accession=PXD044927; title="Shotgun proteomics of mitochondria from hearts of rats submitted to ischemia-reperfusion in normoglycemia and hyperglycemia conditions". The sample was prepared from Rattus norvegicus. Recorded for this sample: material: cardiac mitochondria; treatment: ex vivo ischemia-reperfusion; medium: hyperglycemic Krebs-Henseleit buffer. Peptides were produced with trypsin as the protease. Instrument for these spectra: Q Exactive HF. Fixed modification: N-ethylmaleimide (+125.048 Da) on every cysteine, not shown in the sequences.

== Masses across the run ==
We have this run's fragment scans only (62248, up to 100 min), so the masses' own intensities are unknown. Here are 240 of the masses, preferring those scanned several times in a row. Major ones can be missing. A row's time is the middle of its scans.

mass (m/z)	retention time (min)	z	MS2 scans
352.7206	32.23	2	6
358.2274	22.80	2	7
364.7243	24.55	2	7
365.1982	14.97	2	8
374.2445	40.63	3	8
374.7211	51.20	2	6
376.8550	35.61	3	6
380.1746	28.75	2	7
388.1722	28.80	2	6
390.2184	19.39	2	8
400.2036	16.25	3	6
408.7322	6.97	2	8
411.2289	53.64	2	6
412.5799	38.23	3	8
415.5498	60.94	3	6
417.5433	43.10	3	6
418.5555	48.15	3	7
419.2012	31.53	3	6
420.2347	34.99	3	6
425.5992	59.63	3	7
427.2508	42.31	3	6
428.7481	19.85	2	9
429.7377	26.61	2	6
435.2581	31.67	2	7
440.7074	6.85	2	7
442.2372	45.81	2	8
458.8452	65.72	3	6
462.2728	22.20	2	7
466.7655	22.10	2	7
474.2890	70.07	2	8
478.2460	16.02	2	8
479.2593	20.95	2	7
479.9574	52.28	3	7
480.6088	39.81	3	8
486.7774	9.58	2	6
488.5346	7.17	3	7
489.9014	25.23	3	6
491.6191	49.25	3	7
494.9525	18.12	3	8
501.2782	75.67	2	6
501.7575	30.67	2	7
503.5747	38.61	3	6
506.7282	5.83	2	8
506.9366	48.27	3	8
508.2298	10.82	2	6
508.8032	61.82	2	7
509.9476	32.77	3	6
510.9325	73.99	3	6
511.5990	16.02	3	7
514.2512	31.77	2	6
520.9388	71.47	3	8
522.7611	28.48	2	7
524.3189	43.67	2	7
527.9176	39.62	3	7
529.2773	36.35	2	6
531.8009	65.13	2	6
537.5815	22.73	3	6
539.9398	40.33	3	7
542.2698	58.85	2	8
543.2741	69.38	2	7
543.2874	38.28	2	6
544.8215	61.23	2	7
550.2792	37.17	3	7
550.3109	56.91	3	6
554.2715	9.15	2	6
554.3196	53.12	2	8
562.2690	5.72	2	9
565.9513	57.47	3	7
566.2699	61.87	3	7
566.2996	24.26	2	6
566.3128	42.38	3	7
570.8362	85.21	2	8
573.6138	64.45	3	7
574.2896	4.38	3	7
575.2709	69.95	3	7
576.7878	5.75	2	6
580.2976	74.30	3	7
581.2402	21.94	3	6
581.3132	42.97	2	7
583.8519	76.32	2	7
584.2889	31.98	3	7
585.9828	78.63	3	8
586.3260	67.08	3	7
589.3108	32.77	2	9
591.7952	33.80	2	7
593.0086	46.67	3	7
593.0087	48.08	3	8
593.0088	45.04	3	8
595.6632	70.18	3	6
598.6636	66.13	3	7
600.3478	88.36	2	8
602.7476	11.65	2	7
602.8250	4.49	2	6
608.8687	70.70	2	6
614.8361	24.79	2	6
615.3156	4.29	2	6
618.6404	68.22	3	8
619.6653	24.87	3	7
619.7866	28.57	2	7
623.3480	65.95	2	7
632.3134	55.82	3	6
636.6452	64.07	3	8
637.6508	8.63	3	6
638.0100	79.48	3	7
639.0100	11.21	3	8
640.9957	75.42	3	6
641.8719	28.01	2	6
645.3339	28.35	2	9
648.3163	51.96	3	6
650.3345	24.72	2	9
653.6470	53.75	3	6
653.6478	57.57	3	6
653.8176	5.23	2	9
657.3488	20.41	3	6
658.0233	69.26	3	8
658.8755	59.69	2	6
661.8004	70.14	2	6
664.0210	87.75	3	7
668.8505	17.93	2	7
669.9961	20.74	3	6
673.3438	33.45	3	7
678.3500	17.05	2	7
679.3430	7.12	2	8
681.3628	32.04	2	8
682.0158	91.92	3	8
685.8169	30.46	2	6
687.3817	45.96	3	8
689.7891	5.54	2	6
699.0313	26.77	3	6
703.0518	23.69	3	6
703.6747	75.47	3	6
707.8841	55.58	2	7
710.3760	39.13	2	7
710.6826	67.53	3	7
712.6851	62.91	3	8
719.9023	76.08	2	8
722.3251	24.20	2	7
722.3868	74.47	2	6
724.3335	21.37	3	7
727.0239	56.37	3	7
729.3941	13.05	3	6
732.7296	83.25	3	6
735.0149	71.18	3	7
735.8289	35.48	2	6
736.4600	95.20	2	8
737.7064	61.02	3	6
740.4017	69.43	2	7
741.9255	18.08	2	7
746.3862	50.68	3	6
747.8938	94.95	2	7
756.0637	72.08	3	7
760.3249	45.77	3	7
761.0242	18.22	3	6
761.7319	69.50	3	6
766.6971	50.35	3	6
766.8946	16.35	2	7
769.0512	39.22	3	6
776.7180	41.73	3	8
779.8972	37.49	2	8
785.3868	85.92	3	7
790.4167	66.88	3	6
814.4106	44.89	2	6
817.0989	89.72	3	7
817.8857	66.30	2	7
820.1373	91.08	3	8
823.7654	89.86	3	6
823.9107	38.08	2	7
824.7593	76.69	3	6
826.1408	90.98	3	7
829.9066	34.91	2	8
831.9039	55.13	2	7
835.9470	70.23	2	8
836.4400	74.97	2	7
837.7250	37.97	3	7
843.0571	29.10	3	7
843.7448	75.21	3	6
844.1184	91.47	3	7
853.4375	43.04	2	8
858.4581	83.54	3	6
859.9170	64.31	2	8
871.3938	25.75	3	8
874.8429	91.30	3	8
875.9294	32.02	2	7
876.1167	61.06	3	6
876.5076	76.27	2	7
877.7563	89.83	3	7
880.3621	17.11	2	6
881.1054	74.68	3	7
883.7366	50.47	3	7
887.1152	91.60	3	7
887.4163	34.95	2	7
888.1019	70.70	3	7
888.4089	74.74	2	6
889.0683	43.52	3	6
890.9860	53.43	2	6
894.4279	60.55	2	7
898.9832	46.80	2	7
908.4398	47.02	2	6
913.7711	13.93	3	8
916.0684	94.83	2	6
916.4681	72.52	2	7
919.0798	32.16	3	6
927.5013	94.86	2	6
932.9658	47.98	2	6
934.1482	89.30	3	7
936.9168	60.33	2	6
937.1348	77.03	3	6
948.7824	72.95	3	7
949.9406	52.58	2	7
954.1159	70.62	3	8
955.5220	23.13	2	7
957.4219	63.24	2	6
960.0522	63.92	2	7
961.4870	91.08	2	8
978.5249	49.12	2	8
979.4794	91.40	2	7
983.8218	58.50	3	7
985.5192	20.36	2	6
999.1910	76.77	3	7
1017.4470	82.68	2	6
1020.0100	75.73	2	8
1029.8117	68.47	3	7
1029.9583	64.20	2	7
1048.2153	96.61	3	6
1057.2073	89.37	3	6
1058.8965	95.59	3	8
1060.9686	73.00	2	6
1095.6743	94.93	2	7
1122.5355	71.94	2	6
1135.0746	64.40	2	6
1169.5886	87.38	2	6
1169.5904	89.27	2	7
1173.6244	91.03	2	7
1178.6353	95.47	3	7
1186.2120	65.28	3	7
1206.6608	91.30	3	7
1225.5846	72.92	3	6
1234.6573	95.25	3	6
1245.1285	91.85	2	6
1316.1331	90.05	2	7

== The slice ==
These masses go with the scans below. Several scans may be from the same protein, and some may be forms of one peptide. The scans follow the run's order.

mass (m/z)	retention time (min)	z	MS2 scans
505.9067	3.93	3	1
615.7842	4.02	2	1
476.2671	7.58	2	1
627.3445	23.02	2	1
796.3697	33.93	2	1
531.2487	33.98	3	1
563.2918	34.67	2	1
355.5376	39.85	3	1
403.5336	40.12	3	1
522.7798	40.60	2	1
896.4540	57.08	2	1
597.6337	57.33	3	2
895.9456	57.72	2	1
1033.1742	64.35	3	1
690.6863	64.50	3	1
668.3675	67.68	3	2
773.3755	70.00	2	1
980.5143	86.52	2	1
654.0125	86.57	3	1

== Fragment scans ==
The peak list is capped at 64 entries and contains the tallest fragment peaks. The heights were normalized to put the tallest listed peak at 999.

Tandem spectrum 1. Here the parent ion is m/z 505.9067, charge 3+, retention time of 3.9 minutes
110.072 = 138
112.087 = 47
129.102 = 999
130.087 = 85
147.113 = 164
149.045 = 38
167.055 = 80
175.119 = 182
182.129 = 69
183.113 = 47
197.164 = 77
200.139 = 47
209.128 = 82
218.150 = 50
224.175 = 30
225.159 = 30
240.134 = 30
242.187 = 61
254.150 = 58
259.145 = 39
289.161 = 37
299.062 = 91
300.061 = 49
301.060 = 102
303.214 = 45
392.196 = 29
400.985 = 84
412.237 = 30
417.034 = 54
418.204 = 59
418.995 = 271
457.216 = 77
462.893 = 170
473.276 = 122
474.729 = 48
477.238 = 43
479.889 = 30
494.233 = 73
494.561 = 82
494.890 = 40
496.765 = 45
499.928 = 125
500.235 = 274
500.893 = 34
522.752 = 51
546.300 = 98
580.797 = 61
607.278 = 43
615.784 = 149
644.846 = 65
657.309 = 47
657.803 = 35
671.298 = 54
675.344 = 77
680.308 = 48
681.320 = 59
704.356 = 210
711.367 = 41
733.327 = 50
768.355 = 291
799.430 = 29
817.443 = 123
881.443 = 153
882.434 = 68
Interpreted peaks:
175.119	y1
259.145	y4²⁺
392.196	y6²⁺
522.752	y8²⁺
615.784	y10²⁺
462.893	y11³⁺
733.327	b6
671.298	b11²⁺
500.235	precursor-NH3³⁺
110.072	imm(H)
112.087	imm(R-NH3)
Proposed peptides:
1) ERGEFNHERGER: probable, 90%

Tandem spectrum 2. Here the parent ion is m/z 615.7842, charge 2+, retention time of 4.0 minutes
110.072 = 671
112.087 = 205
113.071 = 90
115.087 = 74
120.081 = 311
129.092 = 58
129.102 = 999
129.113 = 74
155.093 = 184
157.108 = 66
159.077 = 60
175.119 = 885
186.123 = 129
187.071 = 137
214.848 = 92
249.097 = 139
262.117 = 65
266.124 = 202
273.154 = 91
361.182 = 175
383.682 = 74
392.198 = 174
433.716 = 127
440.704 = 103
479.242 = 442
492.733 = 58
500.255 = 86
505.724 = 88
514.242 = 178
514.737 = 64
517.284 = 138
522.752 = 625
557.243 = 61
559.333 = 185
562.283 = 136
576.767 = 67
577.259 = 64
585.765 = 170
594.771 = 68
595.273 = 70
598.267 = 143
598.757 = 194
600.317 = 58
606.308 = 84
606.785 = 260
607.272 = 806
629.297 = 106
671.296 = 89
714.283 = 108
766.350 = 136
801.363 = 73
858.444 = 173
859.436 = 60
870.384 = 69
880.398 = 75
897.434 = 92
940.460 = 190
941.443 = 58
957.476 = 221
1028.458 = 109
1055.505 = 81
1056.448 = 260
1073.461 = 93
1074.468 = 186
Compared with scan 1, this peptide measures about 285.14 Da lighter. Recurring here: scan 1's y1, y6²⁺ and y8²⁺.
Interpreted peaks:
175.119	y1
361.182	y3
517.284	y4
392.198	y6²⁺
897.434	y7
522.752	y8²⁺
187.071	b2
714.283	b6
870.384	b7
1056.448	b9
157.108	y1-H2O
500.255	y4-NH3
629.297	y5-NH3
383.682	y6-NH3²⁺
880.398	y7-NH3
440.704	y7-NH3²⁺
514.242	y8-NH3²⁺
159.077	a2
1028.458	a9
607.272	precursor-NH3²⁺
262.117	int(FN)
110.072	imm(H)
112.087	imm(R-NH3)
120.081	imm(F)
129.113	imm(R)
Proposed peptides:
1) GEFNHERGER: confident, 99%
Probably co-isolated: SGKPGEDVRER (2+), giving b3 273.154, y4 559.333, b7 671.296, y8 957.476, b10 1055.505

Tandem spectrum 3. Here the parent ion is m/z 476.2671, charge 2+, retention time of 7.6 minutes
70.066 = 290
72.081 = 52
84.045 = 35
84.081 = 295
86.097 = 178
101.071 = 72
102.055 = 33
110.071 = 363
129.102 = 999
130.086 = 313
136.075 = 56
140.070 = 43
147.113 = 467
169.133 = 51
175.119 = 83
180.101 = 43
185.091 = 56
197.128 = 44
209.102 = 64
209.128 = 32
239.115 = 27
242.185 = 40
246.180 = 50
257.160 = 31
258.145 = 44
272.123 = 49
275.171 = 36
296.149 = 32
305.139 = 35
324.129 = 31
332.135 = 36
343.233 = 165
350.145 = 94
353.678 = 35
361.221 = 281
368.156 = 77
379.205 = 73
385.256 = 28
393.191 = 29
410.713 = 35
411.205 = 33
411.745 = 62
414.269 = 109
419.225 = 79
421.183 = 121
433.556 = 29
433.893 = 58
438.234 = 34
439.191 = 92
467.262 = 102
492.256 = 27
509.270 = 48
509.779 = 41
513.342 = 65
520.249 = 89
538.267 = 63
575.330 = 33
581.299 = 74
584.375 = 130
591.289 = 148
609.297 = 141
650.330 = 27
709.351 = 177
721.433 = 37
Interpreted peaks:
147.113	y1
246.180	y2
343.233	y3
414.269	y4
513.342	y5
584.375	y6
721.433	y7
361.221	y7²⁺
411.745	y8²⁺
368.156	b3
439.191	b4
609.297	b6
353.678	b7²⁺
129.102	y1-H2O
130.086	y1-NH3
350.145	b3-H2O
421.183	b4-H2O
520.249	b5-H2O
591.289	b6-H2O
296.149	b6-H2O²⁺
102.055	a1
581.299	a6
467.262	precursor-H2O²⁺
169.133	int(PV-CO)
197.128	int(PV)
209.102	int(HA)
239.115	int(TH)
379.205	int(HAVA)
70.066	imm(P)
72.081	imm(V)
84.045	imm(E-H2O)
84.081	imm(K-NH3)
110.071	imm(H)
Proposed peptides:
1) ETHAVAPVK: confident, 99%

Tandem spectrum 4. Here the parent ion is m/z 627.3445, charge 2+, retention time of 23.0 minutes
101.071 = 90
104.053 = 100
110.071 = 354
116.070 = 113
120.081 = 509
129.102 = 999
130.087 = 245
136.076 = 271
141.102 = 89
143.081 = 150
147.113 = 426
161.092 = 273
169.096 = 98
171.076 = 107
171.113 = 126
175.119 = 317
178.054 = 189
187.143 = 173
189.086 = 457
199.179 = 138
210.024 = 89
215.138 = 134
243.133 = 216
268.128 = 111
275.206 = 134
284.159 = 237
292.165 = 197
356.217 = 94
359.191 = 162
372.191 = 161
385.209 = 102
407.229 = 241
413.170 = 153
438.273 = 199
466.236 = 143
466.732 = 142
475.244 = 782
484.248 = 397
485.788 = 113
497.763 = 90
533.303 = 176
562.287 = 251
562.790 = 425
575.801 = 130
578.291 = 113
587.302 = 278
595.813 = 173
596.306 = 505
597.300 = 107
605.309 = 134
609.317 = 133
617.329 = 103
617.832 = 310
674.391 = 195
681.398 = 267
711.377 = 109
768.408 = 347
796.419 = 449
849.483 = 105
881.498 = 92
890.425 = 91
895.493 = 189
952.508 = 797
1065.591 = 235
Interpreted peaks:
147.113	y1
275.206	y2
438.273	y3
681.398	y6
796.419	y7
895.493	y8
952.508	y9
1065.591	y10
533.303	y10²⁺
189.086	b2
359.191	b4
129.102	y1-H2O
130.087	y1-NH3
171.076	b2-H2O
284.159	b3-H2O
161.092	a2
385.209	int(IGVD)
136.076	imm(Y)
Proposed peptides:
1) STIGVDGSVYKK: probable, 90%

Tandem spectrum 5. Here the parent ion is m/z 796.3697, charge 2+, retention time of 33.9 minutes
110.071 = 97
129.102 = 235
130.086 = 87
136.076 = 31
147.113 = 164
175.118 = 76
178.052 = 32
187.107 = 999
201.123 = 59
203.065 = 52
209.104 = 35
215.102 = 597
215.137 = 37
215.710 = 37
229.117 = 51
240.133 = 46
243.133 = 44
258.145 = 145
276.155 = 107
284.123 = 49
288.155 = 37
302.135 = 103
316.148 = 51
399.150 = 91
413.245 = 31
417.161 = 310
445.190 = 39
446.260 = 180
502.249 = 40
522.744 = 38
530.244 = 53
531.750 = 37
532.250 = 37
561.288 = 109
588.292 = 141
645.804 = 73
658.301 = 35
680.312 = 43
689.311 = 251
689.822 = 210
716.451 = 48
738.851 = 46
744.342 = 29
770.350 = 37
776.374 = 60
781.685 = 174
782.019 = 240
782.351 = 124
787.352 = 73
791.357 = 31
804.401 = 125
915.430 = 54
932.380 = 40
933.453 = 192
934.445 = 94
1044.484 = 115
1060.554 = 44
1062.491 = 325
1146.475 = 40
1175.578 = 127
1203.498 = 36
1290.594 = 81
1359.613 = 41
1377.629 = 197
Interpreted peaks:
147.113	y1
276.155	y2
446.260	y4
561.288	y5
804.401	y7
933.453	y8
1062.491	y9
531.750	y9²⁺
1175.578	y10
588.292	y10²⁺
1290.594	y11
645.804	y11²⁺
1377.629	y12
738.851	y13²⁺
215.102	b2
302.135	b3
417.161	b4
530.244	b5
1146.475	b10
1203.498	b11
129.102	y1-H2O
130.086	y1-NH3
258.145	y2-H2O
915.430	y8-H2O
1044.484	y9-H2O
522.744	y9-H2O²⁺
1359.613	y12-H2O
680.312	y12-H2O²⁺
284.123	b3-H2O
399.150	b4-H2O
187.107	a2
502.249	a5
201.123	int(DI-CO)
203.065	int(SD)
215.137	int(IE-CO)
229.117	int(DI)
243.133	int(IE)
316.148	int(SDI)
445.190	int(SDIE)
532.250	y9²⁺ iso1
Proposed peptides:
1) DVSDIEEDKDGIEK: confident, 99%

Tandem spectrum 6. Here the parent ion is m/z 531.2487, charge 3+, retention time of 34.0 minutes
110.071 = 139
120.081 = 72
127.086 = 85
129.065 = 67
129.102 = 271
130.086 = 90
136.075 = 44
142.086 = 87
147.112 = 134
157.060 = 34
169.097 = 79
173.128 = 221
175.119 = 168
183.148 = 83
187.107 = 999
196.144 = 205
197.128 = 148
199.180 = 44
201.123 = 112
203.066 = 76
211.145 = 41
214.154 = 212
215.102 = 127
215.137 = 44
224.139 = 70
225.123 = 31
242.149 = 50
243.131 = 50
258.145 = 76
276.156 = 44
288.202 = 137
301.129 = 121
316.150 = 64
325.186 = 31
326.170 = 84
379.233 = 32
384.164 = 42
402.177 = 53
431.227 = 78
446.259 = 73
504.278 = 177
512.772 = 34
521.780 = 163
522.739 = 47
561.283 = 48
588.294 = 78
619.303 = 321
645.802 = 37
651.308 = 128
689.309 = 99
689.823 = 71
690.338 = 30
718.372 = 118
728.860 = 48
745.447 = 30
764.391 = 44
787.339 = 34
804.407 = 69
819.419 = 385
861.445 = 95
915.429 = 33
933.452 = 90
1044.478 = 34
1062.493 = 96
Same neutral mass as scan 5, in a different charge state and at about the same time. Shared peaks include that scan's y2, y4, y5, y7, y8, y9, y10²⁺ and y11²⁺.
Interpreted peaks:
147.112	y1
276.156	y2
446.259	y4
561.283	y5
804.407	y7
933.452	y8
1062.493	y9
588.294	y10²⁺
645.802	y11²⁺
215.102	b2
129.102	y1-H2O
130.086	y1-NH3
258.145	y2-H2O
915.429	y8-H2O
1044.478	y9-H2O
522.739	y9-H2O²⁺
187.107	a2
316.150	int(SDI)
Proposed peptides:
1) DVSDIEEDKDGIEK: confident, 99%

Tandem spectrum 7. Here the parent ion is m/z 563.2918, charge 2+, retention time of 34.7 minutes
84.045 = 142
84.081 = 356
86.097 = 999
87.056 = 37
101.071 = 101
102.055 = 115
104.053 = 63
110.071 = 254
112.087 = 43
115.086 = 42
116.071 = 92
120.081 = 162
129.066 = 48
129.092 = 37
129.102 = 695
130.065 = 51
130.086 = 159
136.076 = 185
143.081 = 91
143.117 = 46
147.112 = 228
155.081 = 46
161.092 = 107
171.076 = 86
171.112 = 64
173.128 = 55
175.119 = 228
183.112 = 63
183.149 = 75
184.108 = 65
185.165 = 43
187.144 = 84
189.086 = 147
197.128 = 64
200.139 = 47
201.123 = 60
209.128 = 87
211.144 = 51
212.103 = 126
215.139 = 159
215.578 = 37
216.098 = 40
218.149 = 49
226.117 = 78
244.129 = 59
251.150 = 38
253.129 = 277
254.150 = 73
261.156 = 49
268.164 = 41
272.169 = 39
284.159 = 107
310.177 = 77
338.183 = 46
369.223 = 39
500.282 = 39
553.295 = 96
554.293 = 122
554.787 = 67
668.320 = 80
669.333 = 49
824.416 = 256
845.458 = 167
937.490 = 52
Against scan 4, the neutral mass is about 128.11 Da lighter. Recurring here: scan 4's b2 and y1. Shifted by that mass: that scan's y6 to 553.295 (y5 here), y7 to 668.320 (y6 here), y9 to 824.416 (y8 here), y10 to 937.490 (y9 here).
Interpreted peaks:
147.112	y1
310.177	y2
553.295	y5
668.320	y6
824.416	y8
937.490	y9
189.086	b2
129.102	y1-H2O
130.086	y1-NH3
171.076	b2-H2O
284.159	b3-H2O
161.092	a2
554.293	precursor-H2O²⁺
554.787	precursor-NH3²⁺
226.117	int(GSV-H2O)
244.129	int(GSV)
84.081	imm(K-NH3)
86.097	imm(L/I)
136.076	imm(Y)
Proposed peptides:
1) STIGVDGSVYK: confident, 99%

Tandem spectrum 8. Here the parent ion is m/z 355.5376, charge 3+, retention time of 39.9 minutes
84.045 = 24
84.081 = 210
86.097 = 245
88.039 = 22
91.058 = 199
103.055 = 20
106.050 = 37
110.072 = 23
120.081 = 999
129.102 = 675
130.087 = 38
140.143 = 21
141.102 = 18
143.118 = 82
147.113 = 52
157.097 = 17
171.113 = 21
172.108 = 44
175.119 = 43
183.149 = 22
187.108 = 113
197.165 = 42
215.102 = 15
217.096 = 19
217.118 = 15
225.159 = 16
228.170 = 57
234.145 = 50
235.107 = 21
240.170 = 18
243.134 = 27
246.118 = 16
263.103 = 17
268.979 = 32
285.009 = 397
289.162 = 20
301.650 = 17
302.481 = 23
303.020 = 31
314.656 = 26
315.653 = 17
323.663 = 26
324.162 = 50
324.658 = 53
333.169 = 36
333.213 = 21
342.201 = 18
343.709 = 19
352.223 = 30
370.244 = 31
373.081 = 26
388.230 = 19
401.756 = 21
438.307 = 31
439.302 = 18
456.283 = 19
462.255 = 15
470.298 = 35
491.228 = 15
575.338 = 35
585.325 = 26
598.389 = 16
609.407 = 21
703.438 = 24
Interpreted peaks:
106.050	y1
234.145	y2
333.213	y3
462.255	y4
575.338	y5
703.438	y6
352.223	y6²⁺
401.756	y7²⁺
263.103	b2
88.039	y1-H2O
217.118	y2-NH3
343.709	y6-NH3²⁺
235.107	a2
342.201	int(IEV)
456.283	int(DVKI)
470.298	int(VKIE)
84.045	imm(E-H2O)
84.081	imm(K-NH3)
86.097	imm(L/I)
120.081	imm(F)
Proposed peptides:
1) FDVKIEVKS: confident, 99%

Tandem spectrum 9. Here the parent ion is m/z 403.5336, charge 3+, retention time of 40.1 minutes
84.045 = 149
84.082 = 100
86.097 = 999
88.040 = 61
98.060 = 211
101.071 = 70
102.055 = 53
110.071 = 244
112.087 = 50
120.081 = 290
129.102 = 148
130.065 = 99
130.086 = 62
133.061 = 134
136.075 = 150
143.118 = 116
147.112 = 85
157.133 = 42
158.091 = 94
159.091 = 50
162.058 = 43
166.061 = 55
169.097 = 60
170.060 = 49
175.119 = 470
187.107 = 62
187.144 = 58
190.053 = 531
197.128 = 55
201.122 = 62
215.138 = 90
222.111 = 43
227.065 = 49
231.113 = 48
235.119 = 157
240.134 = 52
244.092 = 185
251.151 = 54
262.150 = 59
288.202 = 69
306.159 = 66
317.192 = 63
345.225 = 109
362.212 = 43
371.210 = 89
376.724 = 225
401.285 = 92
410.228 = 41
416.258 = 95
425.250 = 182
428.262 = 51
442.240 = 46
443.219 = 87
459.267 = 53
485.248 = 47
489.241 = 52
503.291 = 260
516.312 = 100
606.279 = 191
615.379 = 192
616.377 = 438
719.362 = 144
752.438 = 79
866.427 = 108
Interpreted peaks:
175.119	y1
306.159	y2
443.219	y3
222.111	y3²⁺
606.279	y4
719.362	y5
866.427	y6
158.091	y1-NH3
489.241	y7-NH3²⁺
187.107	a2
84.045	imm(Q-NH3)
86.097	imm(L/I)
88.040	imm(D)
101.071	imm(Q)
110.071	imm(H)
112.087	imm(R-NH3)
120.081	imm(F)
136.075	imm(Y)
Proposed peptides:
1) VDQFLYHMR: confident, 99%

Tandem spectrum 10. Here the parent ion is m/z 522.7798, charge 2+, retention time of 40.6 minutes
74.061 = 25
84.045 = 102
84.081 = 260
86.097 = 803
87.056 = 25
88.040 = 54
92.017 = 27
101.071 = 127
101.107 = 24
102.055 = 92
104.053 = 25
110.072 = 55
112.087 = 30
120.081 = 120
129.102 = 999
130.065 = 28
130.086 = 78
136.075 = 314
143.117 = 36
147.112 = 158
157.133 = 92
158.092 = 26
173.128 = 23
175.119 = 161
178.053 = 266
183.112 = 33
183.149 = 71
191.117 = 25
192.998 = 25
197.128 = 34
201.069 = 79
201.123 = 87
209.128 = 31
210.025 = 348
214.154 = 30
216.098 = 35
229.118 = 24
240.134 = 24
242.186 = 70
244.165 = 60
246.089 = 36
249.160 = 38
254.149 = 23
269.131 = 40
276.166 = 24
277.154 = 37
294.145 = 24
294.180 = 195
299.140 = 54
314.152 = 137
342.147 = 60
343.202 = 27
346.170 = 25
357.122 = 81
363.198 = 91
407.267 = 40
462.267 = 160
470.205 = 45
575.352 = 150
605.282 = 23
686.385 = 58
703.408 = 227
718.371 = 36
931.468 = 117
Interpreted peaks:
175.119	y1
276.166	y2
363.198	y3
462.267	y4
575.352	y5
703.408	y6
931.468	y7
342.147	b2
470.205	b3
158.092	y1-NH3
346.170	y3-NH3
686.385	y6-NH3
343.202	y6-H2O²⁺
314.152	a2
74.061	imm(T)
84.045	imm(Q-NH3)
86.097	imm(L/I)
101.071	imm(Q)
112.087	imm(R-NH3)
Proposed peptides:
1) ICQIVSTR: confident, 99%

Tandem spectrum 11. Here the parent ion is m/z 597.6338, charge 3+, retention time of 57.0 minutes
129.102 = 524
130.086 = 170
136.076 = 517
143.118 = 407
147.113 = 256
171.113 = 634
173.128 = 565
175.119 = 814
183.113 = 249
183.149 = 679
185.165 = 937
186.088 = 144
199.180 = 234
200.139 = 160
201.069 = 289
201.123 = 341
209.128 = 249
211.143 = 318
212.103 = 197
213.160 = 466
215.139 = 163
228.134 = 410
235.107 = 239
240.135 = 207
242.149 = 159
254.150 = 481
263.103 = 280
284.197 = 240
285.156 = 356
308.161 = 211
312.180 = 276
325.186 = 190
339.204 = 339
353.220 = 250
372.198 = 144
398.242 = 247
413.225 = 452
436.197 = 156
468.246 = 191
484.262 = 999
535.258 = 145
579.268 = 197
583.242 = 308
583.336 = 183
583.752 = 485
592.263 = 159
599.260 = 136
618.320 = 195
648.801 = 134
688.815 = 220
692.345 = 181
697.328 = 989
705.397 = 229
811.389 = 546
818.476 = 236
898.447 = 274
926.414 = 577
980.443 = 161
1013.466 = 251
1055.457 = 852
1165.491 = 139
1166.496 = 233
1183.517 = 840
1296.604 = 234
Interpreted peaks:
175.119	y1
312.180	y2
413.225	y3
484.262	y4
583.336	y5
811.389	y6
926.414	y7
1055.457	y8
1183.517	y9
592.263	y9²⁺
1296.604	y10
648.801	y10²⁺
697.328	y11²⁺
171.113	b2
284.197	b3
398.242	b4
1166.496	y9-NH3
583.752	y9-NH3²⁺
688.815	y11-NH3²⁺
143.118	a2
183.149	int(PL-CO)
200.139	int(LN-CO)
211.143	int(PL)
212.103	int(NP)
228.134	int(LN)
242.149	int(LQ)
285.156	int(GLN)
325.186	int(LNP)
339.204	int(PLQ)
468.246	int(PLQE)
Proposed peptides:
1) LGLNPLQEDCVATHR: confident, 99%

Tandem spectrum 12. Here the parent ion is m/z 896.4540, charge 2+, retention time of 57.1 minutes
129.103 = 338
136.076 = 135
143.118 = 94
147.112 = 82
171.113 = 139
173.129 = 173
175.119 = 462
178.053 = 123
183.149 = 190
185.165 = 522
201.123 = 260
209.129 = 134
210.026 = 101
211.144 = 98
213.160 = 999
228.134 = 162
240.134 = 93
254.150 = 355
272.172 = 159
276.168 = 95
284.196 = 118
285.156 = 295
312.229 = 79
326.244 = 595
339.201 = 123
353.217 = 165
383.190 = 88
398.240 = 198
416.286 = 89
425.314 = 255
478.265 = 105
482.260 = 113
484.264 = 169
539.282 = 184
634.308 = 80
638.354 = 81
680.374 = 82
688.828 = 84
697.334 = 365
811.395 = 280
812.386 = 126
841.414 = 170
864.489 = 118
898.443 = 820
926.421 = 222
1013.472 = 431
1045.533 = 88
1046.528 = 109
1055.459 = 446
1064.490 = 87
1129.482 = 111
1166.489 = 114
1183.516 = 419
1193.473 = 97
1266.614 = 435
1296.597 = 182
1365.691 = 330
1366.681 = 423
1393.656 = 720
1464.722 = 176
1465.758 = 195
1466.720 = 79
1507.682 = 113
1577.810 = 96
Interpreted peaks:
175.119	y1
484.264	y4
811.395	y6
926.421	y7
1055.459	y8
1183.516	y9
1296.597	y10
1393.656	y11
697.334	y11²⁺
1507.682	y12
171.113	b2
284.196	b3
398.240	b4
1166.489	y9-NH3
478.265	b5-NH3
143.118	a2
285.156	int(GLN)
339.201	int(PLQ)
Proposed peptides:
1) LGLNPLQEDCVATHR as its M+1 isotope: confident, 99%

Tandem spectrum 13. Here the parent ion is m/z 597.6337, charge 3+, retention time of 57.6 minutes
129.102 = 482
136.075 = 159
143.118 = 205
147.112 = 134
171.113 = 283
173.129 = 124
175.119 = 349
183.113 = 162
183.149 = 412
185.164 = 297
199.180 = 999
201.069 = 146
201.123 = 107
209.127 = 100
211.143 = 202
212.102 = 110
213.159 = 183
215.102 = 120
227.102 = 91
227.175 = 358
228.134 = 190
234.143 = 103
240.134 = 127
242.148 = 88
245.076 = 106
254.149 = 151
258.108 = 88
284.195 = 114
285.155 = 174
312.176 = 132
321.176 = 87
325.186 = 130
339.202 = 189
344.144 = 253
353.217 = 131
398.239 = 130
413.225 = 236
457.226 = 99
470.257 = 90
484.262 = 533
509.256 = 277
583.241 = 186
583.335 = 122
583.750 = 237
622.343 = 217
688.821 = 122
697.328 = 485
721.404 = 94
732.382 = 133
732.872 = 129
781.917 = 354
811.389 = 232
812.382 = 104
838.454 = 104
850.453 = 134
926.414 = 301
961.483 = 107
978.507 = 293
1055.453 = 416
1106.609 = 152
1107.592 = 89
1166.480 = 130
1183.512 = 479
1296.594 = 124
The same precursor as scan 11. The peaks in common include that scan's y4, y5, y6, y7, y8, y9, y10 and y11²⁺.
Interpreted peaks:
175.119	y1
312.176	y2
413.225	y3
484.262	y4
583.335	y5
811.389	y6
926.414	y7
1055.453	y8
1183.512	y9
1296.594	y10
697.328	y11²⁺
171.113	b2
284.195	b3
398.239	b4
1166.480	y9-NH3
583.750	y9-NH3²⁺
688.821	y11-NH3²⁺
143.118	a2
285.155	int(GLN)
325.186	int(LNP)
339.202	int(PLQ)
Proposed peptides:
1) LGLNPLQEDCVATHR: confident, 99%
Probably co-isolated: IIVDELKQEVISTSSK (3+), giving y1 147.112, b2 227.175, y2 234.143, y3 321.176, y5 509.256, y6 622.343, y7 721.404, y8 850.453, y9 978.507, y10 1106.609

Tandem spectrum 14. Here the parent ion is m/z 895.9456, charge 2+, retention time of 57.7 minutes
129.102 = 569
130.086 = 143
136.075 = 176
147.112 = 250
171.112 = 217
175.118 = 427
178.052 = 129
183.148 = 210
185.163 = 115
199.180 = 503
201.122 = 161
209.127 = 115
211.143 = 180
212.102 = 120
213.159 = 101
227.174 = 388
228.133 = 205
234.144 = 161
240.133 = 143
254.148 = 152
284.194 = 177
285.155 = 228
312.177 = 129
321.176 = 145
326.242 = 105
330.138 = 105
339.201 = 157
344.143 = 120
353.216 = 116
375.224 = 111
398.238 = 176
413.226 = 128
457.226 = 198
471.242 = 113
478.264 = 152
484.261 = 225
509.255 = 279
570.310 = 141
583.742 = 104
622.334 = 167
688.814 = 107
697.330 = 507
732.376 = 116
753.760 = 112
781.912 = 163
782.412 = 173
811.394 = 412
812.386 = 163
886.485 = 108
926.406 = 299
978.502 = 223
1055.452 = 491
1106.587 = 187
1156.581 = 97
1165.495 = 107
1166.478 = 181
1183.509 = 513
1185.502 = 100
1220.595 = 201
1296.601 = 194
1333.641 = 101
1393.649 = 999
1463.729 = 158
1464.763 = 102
The same neutral mass as scan 13, in a different charge state and at about the same time. Shared peaks include that scan's y3, y4, y6, y7, y8, y9, y10 and y11²⁺.
Interpreted peaks:
175.118	y1
312.177	y2
413.226	y3
484.261	y4
811.394	y6
926.406	y7
1055.452	y8
1183.509	y9
1296.601	y10
1393.649	y11
697.330	y11²⁺
171.112	b2
284.194	b3
398.238	b4
1165.495	y9-H2O
1166.478	y9-NH3
583.742	y9-NH3²⁺
688.814	y11-NH3²⁺
478.264	b5-NH3
183.148	int(PL-CO)
211.143	int(PL)
212.102	int(NP)
228.133	int(LN)
285.155	int(GLN)
339.201	int(PLQ)
Proposed peptides:
1) LGLNPLQEDCVATHR: confident, 99%
Probably co-isolated: IIVDELKQEVISTSSK (2+), giving y1 147.112, b2 227.174, y2 234.144, y3 321.176, b3 326.242, y5 509.255, b5 570.310, y6 622.334, y9 978.502

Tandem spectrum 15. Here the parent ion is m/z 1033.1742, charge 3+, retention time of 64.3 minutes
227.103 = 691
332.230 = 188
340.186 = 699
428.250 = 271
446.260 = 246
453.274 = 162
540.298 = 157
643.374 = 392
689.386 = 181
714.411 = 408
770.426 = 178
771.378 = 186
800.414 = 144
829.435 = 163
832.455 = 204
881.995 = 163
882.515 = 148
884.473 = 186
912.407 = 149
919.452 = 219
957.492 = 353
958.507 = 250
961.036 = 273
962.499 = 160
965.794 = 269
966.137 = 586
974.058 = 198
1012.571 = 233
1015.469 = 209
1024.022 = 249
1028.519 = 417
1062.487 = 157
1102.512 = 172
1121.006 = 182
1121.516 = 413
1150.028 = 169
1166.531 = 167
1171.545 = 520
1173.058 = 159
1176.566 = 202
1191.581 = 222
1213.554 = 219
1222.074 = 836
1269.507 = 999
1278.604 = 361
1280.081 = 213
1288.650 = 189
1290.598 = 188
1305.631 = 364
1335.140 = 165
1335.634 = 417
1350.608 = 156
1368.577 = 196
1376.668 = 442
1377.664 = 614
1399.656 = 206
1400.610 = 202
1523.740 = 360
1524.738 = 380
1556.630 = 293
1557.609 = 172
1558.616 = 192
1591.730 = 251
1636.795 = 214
Interpreted peaks:
446.260	y4
689.386	y6
1062.487	y9
1290.598	y11
1377.664	y12
1591.730	y14
1121.006	y20²⁺
1171.545	y21²⁺
1222.074	y22²⁺
1278.604	y23²⁺
1335.140	y24²⁺
1399.656	y25²⁺
965.794	y26³⁺
540.298	b5
1376.668	b13
428.250	y4-H2O
1213.554	y22-NH3²⁺
340.186	int(PEL)
1121.516	y20²⁺ iso1
1335.634	y24²⁺ iso1
Proposed peptides:
1) LSPELLTTGSFETKDVSDIEEDKDGIEK as its M+2 isotope: probable, 90%

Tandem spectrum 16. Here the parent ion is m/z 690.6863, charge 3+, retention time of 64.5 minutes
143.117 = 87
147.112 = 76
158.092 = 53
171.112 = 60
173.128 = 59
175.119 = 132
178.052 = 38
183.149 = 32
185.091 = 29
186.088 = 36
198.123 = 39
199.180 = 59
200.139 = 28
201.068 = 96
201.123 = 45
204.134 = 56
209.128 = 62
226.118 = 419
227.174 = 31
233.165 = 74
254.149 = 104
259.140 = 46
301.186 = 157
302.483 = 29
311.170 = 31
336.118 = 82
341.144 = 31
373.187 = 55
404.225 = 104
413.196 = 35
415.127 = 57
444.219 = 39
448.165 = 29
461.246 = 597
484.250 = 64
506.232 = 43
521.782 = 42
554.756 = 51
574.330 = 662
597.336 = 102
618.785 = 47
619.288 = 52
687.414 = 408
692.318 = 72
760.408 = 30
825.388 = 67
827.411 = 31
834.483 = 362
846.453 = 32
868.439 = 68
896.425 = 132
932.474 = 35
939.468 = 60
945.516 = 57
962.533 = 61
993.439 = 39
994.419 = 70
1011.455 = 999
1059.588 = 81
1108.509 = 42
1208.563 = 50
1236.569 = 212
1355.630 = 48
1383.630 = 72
Interpreted peaks:
175.119	y1
404.225	y4
461.246	y5
574.330	y6
687.414	y7
834.483	y8
962.533	y9
1059.588	y10
484.250	b4
597.336	b5
825.388	b6
413.196	b6²⁺
896.425	b7
1011.455	b8
506.232	b8²⁺
1108.509	b9
554.756	b9²⁺
1236.569	b10
618.785	b10²⁺
1383.630	b11
692.318	b11²⁺
158.092	y1-NH3
259.140	y2-NH3
444.219	y5-NH3
945.516	y9-NH3
521.782	y10-NH3²⁺
993.439	b8-H2O
994.419	b8-NH3
939.468	b17-H2O²⁺
1208.563	a10
1355.630	a11
143.117	int(IG-CO)
171.112	int(IG)
186.088	int(GGA)
198.123	int(PQ-CO)
199.180	int(II-CO)
226.118	int(PQ)
227.174	int(II)
341.144	int(DPQ)
373.187	int(PQF)
415.127	int(CAD)
619.288	b10²⁺ iso1
Proposed peptides:
1) RPTEICADPQFIIGGATR: confident, 99%

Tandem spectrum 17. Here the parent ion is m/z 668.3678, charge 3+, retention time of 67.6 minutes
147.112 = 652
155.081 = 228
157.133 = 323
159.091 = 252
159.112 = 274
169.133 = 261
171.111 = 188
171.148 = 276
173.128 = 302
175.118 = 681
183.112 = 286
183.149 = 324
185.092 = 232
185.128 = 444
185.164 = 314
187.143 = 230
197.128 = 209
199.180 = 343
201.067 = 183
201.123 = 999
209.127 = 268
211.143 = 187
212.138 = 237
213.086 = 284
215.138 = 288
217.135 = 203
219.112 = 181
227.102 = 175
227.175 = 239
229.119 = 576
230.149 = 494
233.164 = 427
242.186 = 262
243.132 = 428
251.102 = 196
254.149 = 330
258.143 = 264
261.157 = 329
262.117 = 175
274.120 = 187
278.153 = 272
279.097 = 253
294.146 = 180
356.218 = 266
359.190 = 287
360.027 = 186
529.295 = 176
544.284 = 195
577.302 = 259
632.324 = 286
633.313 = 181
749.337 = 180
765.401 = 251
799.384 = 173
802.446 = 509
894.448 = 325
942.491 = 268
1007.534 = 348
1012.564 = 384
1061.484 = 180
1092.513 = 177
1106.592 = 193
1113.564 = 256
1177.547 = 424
Interpreted peaks: none made
Proposed peptides: none found

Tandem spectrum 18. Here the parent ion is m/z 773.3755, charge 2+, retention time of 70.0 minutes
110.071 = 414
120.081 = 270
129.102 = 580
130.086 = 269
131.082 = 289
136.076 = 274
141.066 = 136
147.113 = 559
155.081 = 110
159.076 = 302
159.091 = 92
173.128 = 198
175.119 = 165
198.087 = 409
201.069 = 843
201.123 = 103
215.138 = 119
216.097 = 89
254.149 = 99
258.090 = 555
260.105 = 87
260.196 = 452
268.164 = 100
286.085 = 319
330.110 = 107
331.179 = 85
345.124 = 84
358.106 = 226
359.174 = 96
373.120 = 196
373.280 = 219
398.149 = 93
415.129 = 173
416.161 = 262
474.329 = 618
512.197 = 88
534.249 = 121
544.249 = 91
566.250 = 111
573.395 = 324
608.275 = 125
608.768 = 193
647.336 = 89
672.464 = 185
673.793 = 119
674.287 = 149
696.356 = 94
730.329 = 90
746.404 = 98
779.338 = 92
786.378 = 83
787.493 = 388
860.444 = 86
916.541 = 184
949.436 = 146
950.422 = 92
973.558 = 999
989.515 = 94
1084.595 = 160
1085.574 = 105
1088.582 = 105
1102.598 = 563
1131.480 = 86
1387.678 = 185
Interpreted peaks:
147.113	y1
260.196	y2
373.280	y3
474.329	y4
573.395	y5
672.464	y6
787.493	y7
916.541	y8
973.558	y9
1102.598	y10
1387.678	y12
159.076	b2
216.097	b3
129.102	y1-H2O
130.086	y1-NH3
1084.595	y10-H2O
1085.574	y10-NH3
141.066	b2-H2O
198.087	b3-H2O
131.082	a2
173.128	int(VT-CO)
201.123	int(VT)
215.138	int(TL)
258.090	int(GC-CO)
286.085	int(GC)
330.110	int(CE-CO)
358.106	int(CE)
373.120	int(SGC)
415.129	int(GCE)
Proposed peptides:
1) ASGCEGEDVVTLLK: confident, 99%

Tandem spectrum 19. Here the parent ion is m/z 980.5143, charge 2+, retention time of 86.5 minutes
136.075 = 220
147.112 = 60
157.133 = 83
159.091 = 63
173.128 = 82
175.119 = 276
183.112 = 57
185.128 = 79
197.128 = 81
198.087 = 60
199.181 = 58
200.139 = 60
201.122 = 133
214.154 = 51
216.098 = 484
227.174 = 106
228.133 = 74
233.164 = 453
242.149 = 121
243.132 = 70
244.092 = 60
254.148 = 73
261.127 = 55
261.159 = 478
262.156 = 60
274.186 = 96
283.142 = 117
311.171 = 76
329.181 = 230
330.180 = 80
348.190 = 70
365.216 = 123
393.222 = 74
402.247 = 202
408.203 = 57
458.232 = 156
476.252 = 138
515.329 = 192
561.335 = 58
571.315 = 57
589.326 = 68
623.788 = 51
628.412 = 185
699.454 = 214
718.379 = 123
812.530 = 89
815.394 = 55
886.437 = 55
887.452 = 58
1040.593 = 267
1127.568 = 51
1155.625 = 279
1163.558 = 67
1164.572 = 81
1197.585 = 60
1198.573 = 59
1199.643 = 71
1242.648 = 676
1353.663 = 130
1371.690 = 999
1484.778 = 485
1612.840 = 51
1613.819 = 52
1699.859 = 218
Interpreted peaks:
175.119	y1
274.186	y2
402.247	y3
515.329	y4
628.412	y5
699.454	y6
812.530	y7
1040.593	y8
1155.625	y9
1242.648	y10
1371.690	y11
1484.778	y12
1612.840	y13
1699.859	y14
261.159	b2
348.190	b3
476.252	b4
589.326	b5
718.379	b6
1353.663	y11-H2O
330.180	b3-H2O
458.232	b4-H2O
571.315	b5-H2O
233.164	a2
561.335	a5
157.133	int(LA-CO)
173.128	int(LS-CO)
183.112	int(LS-H2O)
185.128	int(LA)
198.087	int(SQ-H2O)
199.181	int(LL-CO)
200.139	int(QV-CO)
201.122	int(LS)
214.154	int(QI-CO)
216.098	int(SQ)
227.174	int(LL)
228.133	int(QV)
242.149	int(QI)
243.132	int(IE)
311.171	int(LSQ-H2O)
329.181	int(LSQ)
Proposed peptides:
1) FLSQIESDCLALLQVR: confident, 99%

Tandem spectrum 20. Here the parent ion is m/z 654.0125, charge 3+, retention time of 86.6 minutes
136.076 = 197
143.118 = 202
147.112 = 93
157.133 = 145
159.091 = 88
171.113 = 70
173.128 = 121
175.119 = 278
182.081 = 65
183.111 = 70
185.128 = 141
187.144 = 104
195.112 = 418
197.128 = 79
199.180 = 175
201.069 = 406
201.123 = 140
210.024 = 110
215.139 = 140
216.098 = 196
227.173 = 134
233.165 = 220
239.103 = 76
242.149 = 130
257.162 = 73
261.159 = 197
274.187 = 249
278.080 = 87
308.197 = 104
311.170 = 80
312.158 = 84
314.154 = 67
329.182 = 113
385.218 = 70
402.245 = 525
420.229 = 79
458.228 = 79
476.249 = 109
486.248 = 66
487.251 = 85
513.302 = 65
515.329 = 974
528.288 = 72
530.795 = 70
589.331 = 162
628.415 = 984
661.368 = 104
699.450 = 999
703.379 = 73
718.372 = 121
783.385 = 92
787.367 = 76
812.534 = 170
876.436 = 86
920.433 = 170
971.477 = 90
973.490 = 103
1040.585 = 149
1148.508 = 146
The same neutral mass as scan 19, in a different charge state and at about the same time. Recurring here: scan 19's y1, y2, y3, y4, y5, y6, y7 and y8.
Interpreted peaks:
175.119	y1
274.187	y2
402.245	y3
515.329	y4
628.415	y5
699.450	y6
812.534	y7
1040.585	y8
261.159	b2
476.249	b4
589.331	b5
718.372	b6
920.433	b8
257.162	y2-NH3
385.218	y3-NH3
233.165	a2
157.133	int(LA-CO)
173.128	int(LS-CO)
183.111	int(LS-H2O)
185.128	int(LA)
199.180	int(LL-CO)
201.123	int(LS)
216.098	int(SQ)
227.173	int(LL)
242.149	int(QI)
311.170	int(LSQ-H2O)
329.182	int(LSQ)
Proposed peptides:
1) FLSQIESDCLALLQVR: confident, 99%

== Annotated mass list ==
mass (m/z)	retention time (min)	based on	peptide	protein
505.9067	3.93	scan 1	ERGEFNHERGER	Atp1b1
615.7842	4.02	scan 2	GEFNHERGER	Atp1b1
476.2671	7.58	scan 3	ETHAVAPVK	Hk2
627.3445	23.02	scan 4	STIGVDGSVYKK	Hk2
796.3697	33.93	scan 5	DVSDIEEDKDGIEK	Hk2
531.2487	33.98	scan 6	DVSDIEEDKDGIEK	Hk2
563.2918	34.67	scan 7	STIGVDGSVYK	Hk2
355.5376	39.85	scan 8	FDVKIEVKS	Atp1b1
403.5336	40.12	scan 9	VDQFLYHMR	Hk2
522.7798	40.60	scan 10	ICQIVSTR	Hk2
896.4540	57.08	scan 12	LGLNPLQEDCVATHR as its M+1 isotope	Hk2
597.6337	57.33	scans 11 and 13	LGLNPLQEDCVATHR	Hk2
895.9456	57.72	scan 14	LGLNPLQEDCVATHR	Hk2
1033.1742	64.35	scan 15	LSPELLTTGSFETKDVSDIEEDKDGIEK as its M+2 isotope	Hk2
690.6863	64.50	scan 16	RPTEICADPQFIIGGATR	Capn2
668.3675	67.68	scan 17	no label	-
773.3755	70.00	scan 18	ASGCEGEDVVTLLK	Hk2
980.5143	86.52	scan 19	FLSQIESDCLALLQVR	Hk2
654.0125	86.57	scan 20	FLSQIESDCLALLQVR	Hk2

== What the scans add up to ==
- Scans 1, 2 and 8: 3 peptides of Sodium/potassium-transporting ATPase subunit beta-1 (Atp1b1, P07340). These scans cover residues 135-146 and 296-304 of its 304 residues.
- Scans 3, 4, 5, 6, 7, 9, 10, 11, 12, 13, 14, 15, 18, 19 and 20: 10 peptides of Hexokinase-2 (Hk2, P27881). These scans cover residues 22-30, 324-351, 359-381, 408-419, 502-510, 625-638 and 786-801 of its 917 residues.